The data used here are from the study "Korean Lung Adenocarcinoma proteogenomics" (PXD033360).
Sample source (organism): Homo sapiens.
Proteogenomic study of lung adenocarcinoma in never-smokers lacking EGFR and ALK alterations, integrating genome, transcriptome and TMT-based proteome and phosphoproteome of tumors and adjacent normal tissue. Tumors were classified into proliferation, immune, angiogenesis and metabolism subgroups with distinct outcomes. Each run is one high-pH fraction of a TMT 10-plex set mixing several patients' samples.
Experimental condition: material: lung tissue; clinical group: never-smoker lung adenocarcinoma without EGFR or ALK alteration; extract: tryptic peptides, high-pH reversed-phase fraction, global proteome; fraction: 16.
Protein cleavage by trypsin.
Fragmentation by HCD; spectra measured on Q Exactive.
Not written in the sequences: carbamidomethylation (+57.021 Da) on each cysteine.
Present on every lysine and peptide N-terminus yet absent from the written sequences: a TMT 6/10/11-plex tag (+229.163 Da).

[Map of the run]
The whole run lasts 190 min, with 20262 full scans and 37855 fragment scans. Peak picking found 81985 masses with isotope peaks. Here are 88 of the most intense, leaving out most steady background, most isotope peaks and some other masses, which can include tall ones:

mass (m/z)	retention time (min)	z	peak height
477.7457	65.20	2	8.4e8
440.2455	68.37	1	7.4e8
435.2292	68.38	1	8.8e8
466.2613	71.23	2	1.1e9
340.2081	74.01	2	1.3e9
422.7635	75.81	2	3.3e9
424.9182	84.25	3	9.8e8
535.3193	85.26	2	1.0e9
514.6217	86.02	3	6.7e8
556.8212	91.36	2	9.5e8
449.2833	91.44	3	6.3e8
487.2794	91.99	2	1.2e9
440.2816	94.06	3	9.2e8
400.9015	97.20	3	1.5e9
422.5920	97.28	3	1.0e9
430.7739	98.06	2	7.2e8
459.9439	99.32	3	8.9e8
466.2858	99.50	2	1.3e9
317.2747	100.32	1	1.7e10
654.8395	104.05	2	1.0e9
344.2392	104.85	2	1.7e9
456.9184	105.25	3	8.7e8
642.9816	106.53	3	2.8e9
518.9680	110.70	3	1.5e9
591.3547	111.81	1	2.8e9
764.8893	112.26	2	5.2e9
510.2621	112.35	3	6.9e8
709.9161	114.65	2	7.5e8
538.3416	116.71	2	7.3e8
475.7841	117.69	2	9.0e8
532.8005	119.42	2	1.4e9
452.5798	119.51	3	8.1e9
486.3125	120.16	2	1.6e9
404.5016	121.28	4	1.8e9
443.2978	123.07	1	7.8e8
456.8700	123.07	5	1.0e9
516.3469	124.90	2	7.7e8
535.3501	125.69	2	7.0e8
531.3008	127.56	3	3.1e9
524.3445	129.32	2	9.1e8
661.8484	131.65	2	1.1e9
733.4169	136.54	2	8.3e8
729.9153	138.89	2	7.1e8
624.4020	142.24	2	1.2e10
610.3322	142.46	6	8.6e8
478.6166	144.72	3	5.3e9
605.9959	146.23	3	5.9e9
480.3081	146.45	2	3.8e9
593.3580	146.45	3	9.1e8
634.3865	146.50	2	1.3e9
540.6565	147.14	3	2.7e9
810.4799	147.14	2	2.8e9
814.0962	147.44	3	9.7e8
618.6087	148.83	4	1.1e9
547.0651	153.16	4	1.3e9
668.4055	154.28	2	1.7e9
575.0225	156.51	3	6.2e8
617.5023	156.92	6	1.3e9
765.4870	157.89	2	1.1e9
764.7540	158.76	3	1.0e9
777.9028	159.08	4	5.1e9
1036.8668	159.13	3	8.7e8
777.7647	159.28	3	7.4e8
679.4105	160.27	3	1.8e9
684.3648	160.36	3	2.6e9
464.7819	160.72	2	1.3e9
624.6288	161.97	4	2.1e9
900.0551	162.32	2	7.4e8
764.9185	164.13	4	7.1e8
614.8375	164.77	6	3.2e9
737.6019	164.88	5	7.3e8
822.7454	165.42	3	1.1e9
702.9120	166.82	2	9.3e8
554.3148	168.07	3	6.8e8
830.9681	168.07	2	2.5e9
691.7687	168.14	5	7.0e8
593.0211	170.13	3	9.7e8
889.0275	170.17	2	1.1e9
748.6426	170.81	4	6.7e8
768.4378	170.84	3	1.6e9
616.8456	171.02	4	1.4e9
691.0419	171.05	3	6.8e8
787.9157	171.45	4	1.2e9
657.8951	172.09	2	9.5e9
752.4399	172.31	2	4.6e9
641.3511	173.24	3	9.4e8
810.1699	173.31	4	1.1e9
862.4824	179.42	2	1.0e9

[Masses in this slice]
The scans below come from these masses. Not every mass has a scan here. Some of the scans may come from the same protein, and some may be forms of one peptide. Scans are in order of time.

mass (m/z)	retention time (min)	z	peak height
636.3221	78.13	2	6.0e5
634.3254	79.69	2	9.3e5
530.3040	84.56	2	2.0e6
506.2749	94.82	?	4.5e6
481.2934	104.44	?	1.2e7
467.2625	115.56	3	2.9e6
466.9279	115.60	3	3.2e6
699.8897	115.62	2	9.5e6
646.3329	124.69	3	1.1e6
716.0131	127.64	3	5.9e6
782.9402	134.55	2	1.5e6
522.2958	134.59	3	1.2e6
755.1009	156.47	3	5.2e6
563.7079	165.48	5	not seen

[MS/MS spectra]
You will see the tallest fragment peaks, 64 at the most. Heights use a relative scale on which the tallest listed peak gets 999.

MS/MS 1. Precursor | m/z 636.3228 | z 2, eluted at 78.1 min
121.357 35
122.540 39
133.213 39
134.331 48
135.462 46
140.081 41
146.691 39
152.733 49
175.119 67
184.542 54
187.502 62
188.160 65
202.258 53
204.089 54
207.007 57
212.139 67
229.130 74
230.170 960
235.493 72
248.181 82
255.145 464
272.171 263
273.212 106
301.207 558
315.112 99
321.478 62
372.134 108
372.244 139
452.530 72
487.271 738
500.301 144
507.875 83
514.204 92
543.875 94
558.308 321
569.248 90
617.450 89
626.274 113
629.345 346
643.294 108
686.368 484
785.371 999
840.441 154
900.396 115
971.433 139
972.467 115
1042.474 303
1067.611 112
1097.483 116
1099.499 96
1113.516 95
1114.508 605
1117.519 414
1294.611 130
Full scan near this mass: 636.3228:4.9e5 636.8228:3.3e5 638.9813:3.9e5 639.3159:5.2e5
Identified fragments:
175.119: y1+
230.170: intact tag
255.145: y2-NH3+
272.171: y2+
273.212: a1+
301.207: b1+
315.112: internal PGC
372.134: internal GPGC
372.244: b2+
487.271: b3+
558.308: b4+
569.248: y5-NH3+
626.274: y6-NH3+
629.345: b5+
643.294: y6+
686.368: b6+
785.371: y8+
840.441: b8+
900.396: y9+
971.433: y10+
Peptide: AADAAGPGCPR [confident]
Protein: E3 ubiquitin-protein ligase RNF169 (RNF169, Q8NCN4)

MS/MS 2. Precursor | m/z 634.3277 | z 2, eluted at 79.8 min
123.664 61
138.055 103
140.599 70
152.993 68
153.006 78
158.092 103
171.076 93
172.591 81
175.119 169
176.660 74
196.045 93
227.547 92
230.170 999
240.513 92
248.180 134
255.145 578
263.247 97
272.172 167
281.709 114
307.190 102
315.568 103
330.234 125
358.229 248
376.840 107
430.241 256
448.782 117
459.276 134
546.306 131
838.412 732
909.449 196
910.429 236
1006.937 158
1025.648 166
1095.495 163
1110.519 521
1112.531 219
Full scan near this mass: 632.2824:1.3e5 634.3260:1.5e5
Identified fragments:
158.092: y1-NH3+
175.119: y1+
230.170: intact tag
255.145: y2-NH3+
272.172: y2+
330.234: a1+
358.229: b1+
430.241: y4+
459.276: b2+
546.306: b3+
838.412: b5+
909.449: b6+
910.429: y8+
Peptide: QTSYEASPR [confident]
Protein: E3 ubiquitin-protein ligase RNF169 (RNF169, Q8NCN4)

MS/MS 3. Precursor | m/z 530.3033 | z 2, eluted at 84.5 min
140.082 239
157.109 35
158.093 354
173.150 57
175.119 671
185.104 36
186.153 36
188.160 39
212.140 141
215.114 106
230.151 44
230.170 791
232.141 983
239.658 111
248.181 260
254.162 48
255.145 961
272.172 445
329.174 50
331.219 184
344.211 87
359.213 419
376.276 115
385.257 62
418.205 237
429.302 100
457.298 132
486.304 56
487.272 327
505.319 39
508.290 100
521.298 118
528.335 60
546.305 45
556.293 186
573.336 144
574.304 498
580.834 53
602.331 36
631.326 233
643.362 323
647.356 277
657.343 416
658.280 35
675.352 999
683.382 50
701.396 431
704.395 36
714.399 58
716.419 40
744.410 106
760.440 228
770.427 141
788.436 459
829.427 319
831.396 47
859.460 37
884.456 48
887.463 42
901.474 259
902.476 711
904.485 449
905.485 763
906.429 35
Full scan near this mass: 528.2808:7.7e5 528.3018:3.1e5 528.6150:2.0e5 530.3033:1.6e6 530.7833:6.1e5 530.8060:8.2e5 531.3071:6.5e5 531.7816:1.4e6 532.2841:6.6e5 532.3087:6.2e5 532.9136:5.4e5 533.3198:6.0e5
Identified fragments:
157.109: y1-H2O+
158.093: y1-NH3+
175.119: y1+
230.170: intact tag
254.162: y2-H2O+
255.145: y2-NH3+
272.172: y2+
331.219: a1+
359.213: b1+
385.257: y3+
486.304: y4+
487.272: b2+
521.298: p-H2O++
546.305: a3+
556.293: b3-H2O+
573.336: y5+
574.304: b3+
647.356: a4+
657.343: b4-H2O+
675.352: b4+
683.382: y6-H2O+
701.396: y6+
760.440: a5+
770.427: b5-H2O+
788.436: b5+
Peptide: EQSTLPR [confident]
Protein: mRNA-decapping enzyme 1B (DCP1B, Q8IZD4)

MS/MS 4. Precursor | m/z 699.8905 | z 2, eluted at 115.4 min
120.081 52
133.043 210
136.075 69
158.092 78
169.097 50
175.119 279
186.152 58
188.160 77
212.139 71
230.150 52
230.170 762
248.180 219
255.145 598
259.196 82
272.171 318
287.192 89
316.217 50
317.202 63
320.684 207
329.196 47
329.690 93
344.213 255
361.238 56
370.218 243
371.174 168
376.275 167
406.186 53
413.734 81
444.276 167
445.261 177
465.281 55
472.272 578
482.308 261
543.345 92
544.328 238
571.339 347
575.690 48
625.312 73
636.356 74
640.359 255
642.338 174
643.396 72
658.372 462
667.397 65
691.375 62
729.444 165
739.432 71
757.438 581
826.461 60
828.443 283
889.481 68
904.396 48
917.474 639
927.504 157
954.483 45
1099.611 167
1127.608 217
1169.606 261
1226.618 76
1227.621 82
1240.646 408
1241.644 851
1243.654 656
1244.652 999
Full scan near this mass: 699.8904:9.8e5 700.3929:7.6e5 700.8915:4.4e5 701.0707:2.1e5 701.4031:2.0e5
Identified fragments:
133.043: C(cam) immonium
158.092: y1-NH3+
175.119: y1+
230.170: intact tag
255.145: y2-NH3+
259.196: a1+
272.171: y2+
287.192: b1+
316.217: a2+
344.213: b2+
371.174: internal CPL
444.276: a3+
465.281: y4-NH3+
472.272: b3+
482.308: y4+
543.345: a4+
571.339: b4+
625.312: y5-NH3+
640.359: b5-H2O+
642.338: y5+
658.372: b5+
691.375: p-NH3++
729.444: a6+
739.432: b6-H2O+
757.438: b6+
828.443: y7+
889.481: a7+
917.474: b7+
927.504: y8+
1099.611: a9+
1127.608: b9+
Peptide: GGQVSVCPLPR [confident]
Protein: Integrin alpha-M (ITGAM, P11215) (or a close relative)

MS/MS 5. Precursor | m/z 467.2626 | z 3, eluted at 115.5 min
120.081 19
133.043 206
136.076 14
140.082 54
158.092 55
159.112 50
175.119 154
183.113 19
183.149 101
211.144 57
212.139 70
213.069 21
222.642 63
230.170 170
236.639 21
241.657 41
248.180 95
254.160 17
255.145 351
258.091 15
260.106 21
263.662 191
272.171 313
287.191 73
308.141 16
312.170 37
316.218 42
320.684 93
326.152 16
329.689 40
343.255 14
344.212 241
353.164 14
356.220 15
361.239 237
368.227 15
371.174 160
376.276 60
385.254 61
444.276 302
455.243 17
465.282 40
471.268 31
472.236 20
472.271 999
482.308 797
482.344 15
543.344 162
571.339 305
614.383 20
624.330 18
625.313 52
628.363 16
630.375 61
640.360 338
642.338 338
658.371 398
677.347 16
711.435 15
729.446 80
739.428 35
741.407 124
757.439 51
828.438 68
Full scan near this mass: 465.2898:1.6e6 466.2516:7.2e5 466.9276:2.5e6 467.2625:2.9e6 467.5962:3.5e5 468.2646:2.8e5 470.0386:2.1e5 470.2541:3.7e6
Identified fragments:
133.043: C(cam) immonium
158.092: y1-NH3+
175.119: y1+
183.149: internal PL-CO
211.144: internal PL
230.170: intact tag
241.657: y4++
254.160: y2-H2O+
255.145: y2-NH3+
258.091: internal CP
260.106: internal VC
272.171: y2+
287.191: b1+
316.218: a2+
344.212: b2+
368.227: y3-NH3+
371.174: internal CPL
385.254: y3+
444.276: a3+
455.243: b3-NH3+
465.282: y4-NH3+
472.271: b3+
482.308: y4+
543.344: a4+
571.339: b4+
625.313: y5-NH3+
630.375: a5+
640.360: b5-H2O+
642.338: y5+
658.371: b5+
729.446: a6+
739.428: b6-H2O+
741.407: y6+
757.439: b6+
828.438: y7+
Peptide: GGQVSVCPLPR isolated at M+1 [confident]
Protein: Integrin alpha-M (ITGAM, P11215) (or a close relative)

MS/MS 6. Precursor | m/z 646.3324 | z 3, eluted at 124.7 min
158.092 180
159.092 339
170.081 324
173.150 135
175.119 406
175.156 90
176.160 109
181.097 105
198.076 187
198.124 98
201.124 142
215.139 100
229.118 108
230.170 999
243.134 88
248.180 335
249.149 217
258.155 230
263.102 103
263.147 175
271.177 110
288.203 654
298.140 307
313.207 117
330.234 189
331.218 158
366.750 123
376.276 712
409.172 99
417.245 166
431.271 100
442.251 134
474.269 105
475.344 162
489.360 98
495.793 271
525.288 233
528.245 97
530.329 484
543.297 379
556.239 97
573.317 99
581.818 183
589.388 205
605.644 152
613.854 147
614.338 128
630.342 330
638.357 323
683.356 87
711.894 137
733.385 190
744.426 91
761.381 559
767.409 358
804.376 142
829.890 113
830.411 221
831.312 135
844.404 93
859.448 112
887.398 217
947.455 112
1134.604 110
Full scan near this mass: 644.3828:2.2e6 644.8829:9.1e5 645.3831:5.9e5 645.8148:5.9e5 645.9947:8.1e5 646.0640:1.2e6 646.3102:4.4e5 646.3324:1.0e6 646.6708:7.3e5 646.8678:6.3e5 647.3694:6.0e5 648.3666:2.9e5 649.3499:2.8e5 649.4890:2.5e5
Identified fragments:
159.092: W immonium
230.170: intact tag
330.234: a1+
376.276: y1+
475.344: y2+
573.317: b3+
589.388: y3+
630.342: b4+
733.385: a5+
761.381: b5+
947.455: b6+
Peptide: QNTGMWESNANVK [fairly confident]
Protein: Integrin alpha-M (ITGAM, P11215)

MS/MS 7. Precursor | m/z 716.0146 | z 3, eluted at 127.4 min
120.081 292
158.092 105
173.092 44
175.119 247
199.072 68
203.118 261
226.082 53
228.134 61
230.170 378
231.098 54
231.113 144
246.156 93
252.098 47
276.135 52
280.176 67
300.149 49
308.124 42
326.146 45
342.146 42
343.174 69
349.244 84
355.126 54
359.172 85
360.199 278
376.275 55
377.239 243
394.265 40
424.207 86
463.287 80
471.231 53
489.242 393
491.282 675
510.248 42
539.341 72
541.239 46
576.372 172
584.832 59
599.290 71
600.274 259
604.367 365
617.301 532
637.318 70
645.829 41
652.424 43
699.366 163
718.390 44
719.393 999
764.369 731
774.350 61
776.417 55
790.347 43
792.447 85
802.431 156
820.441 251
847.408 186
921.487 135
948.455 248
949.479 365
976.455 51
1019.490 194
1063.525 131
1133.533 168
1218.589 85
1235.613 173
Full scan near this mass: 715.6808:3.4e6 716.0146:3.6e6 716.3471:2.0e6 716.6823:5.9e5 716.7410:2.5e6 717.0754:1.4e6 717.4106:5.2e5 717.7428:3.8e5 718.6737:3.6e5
Identified fragments:
120.081: F immonium
158.092: y1-NH3+
175.119: y1+
228.134: internal NL
230.170: intact tag
231.098: internal TE
246.156: y2+
276.135: internal FQ
300.149: y5-H2O++
343.174: y3-NH3+
349.244: a1+
360.199: y3+
377.239: b1+
424.207: y7-H2O++
463.287: a2+
471.231: y4-H2O+
489.242: y4+
491.282: b2+
576.372: a3+
599.290: y5-H2O+
600.274: y5-NH3+
604.367: b3+
617.301: y5+
719.393: b4+
764.369: y6+
792.447: a5+
802.431: b5-H2O+
820.441: b5+
847.408: y7-H2O+
921.487: a6+
948.455: y8-CH4SO+
949.479: b6+
1019.490: y9-CH4SO+
1063.525: b7+
1133.533: y10-CH4SO+
Peptide: FNLDTENAM[+15.9949]TFQENAR [fairly confident]
Protein: Integrin alpha-M (ITGAM, P11215)

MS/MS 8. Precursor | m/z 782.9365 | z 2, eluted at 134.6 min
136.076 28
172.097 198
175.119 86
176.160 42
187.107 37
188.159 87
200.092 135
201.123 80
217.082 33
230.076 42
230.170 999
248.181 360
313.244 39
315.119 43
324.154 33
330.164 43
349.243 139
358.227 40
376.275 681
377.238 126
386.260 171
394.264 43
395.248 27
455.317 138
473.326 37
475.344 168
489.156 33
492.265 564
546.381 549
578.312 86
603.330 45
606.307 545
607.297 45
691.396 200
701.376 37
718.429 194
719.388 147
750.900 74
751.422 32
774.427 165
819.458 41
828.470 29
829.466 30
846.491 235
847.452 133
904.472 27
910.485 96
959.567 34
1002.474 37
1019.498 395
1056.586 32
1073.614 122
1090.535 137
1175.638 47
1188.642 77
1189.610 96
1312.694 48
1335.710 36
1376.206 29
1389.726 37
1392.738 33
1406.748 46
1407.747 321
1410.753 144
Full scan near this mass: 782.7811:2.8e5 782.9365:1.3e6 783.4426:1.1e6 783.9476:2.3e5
Identified fragments:
230.076: internal DN
230.170: intact tag
349.243: a1+
376.275: y1+
377.238: b1+
475.344: y2+
492.265: b2+
546.381: y3+
578.312: a3+
606.307: b3+
691.396: a4+
701.376: b4-H2O+
718.429: y5+
719.388: b4+
774.427: p-NH3++
819.458: a5+
828.470: y6-H2O+
829.466: y6-NH3+
846.491: y6+
847.452: b5+
904.472: b6+
959.567: y7+
1002.474: b7-NH3+
1019.498: b7+
1056.586: y8-NH3+
1073.614: y8+
1090.535: b8+
1188.642: y9+
1189.610: b9+
Peptide: FDNIQGDAVK [confident]
Protein: Trafficking protein particle complex subunit 12 (TRAPPC12, Q8WVT3)

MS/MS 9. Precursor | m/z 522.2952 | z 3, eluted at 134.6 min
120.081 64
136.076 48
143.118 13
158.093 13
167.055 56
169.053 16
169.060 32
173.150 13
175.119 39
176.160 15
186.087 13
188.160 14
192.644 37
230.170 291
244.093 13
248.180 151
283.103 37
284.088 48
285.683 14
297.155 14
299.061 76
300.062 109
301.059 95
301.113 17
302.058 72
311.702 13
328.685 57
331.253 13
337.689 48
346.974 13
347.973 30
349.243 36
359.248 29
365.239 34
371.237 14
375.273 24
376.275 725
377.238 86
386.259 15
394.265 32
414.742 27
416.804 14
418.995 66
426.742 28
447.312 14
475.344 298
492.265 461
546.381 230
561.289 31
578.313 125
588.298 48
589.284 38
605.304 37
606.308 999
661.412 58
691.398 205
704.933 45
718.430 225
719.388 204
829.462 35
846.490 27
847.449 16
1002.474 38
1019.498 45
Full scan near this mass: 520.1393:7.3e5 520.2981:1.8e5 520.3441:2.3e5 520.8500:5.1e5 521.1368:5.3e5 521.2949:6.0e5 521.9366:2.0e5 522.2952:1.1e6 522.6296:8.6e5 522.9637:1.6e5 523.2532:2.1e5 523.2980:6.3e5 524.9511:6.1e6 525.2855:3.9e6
The same neutral mass as scan 8, in a different charge state and at about the same time. Recurring here: that scan's b4+, b5+, b7+, y1+, y2+, y3+, y5+ and y6+.
Identified fragments:
120.081: F immonium
158.093: internal QG-CO
186.087: internal QG
230.170: intact tag
244.093: internal GDA
301.113: internal QGD
349.243: a1+
359.248: y1-NH3+
376.275: y1+
377.238: b1+
414.742: y6-H2O++
475.344: y2+
492.265: b2+
546.381: y3+
578.313: a3+
588.298: b3-H2O+
589.284: b3-NH3+
606.308: b3+
661.412: y4+
691.398: a4+
718.430: y5+
719.388: b4+
829.462: y6-NH3+
846.490: y6+
847.449: b5+
1002.474: b7-NH3+
1019.498: b7+
Peptide: FDNIQGDAVK [confident]
Protein: Trafficking protein particle complex subunit 12 (TRAPPC12, Q8WVT3)

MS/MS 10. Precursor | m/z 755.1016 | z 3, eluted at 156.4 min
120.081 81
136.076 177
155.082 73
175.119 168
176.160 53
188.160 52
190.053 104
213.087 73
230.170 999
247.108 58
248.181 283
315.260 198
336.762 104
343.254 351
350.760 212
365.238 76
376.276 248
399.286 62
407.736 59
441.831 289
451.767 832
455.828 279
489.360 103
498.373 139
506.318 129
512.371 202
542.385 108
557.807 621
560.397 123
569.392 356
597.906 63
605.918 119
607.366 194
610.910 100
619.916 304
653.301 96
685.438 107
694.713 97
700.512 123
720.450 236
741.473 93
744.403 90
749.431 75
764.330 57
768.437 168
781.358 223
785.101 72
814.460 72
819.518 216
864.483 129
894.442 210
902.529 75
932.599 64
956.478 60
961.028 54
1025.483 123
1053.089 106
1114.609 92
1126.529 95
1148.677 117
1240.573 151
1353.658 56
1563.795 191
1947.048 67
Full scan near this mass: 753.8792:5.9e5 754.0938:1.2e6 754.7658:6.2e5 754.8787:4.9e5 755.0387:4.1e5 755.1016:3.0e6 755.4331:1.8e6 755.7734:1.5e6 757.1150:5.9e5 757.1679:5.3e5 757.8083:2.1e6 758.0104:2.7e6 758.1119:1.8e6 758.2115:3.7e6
Identified fragments:
136.076: Y immonium
175.119: y1+
230.170: intact tag
315.260: a1+
343.254: b1+
350.760: b2++
399.286: b3++
455.828: b4++
512.371: b5++
569.392: b6++
610.910: b7-H2O++
619.916: b7++
653.301: y5+
685.438: b8++
700.512: b2+
749.431: p-NH3+++
764.330: y6-NH3+
781.358: y6+
894.442: y7+
961.028: y14++
1025.483: y8+
1126.529: y9+
1240.573: y10+
1353.658: y11+
1563.795: y13+
Peptide: LKPLLNTMIQSNYNR [confident]
Protein: Transcobalamin-1 (TCN1, P20061)

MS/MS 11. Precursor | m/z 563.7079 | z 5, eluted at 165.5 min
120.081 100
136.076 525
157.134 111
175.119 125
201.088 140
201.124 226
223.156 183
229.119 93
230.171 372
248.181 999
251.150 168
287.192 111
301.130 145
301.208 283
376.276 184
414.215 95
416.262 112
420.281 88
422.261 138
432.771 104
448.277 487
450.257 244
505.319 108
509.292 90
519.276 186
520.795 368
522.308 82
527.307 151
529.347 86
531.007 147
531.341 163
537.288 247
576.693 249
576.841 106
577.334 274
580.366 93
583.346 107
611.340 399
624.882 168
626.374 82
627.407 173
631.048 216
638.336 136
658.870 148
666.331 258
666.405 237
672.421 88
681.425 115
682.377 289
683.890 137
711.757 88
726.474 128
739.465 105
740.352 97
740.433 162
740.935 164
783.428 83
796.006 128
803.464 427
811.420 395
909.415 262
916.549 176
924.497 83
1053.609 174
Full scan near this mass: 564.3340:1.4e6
Identified fragments:
136.076: Y immonium
175.119: y1+
230.171: intact tag
287.192: b1+
416.262: y3+
422.261: a2+
450.257: b2+
509.292: a3+
519.276: b3-H2O+
527.307: y8++
529.347: y4+
537.288: b3+
576.841: y9++
626.374: y10++
638.336: a4+
666.331: b4+
666.405: y5+
683.890: y11++
740.433: y12++
740.935: y12++ iso1
803.464: y6+
909.415: b6+
916.549: y7+
1053.609: y8+
Peptide: GYSEQDLEAILDVVHLHHILQR [confident]
Protein: ATP-binding cassette sub-family D member 1 (ABCD1, P33897)

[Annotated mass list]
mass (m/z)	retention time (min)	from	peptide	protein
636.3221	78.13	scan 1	AADAAGPGCPR	RNF169
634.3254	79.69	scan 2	QTSYEASPR	RNF169
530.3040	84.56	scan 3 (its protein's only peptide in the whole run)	EQSTLPR	DCP1B (rests on one peptide)
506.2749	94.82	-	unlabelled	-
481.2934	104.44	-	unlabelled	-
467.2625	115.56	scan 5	GGQVSVCPLPR isolated at M+1	ITGAM (or a close relative)
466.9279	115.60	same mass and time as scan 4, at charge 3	GGQVSVCPLPR	ITGAM (or a close relative)
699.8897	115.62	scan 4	GGQVSVCPLPR	ITGAM (or a close relative)
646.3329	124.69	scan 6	QNTGMWESNANVK	ITGAM
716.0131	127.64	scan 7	FNLDTENAM[+15.9949]TFQENAR	ITGAM
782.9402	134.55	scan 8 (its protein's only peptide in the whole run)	FDNIQGDAVK	TRAPPC12 (rests on one peptide)
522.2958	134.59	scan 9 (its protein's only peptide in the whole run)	FDNIQGDAVK	TRAPPC12 (rests on one peptide)
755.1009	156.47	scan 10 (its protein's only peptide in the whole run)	LKPLLNTMIQSNYNR	TCN1 (rests on one peptide)
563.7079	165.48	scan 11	GYSEQDLEAILDVVHLHHILQR	ABCD1

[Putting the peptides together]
- Scans 1 and 2: 2 peptides of E3 ubiquitin-protein ligase RNF169 (RNF169, Q8NCN4). These scans cover residues 95-105 and 421-429 of its 708 residues.
- Scans 4, 5, 6 and 7: 3 peptides of Integrin alpha-M (ITGAM, P11215). These scans cover residues 17-32, 437-449 and 488-498 of its 1152 residues. 1 of the peptides could also come from a close relative.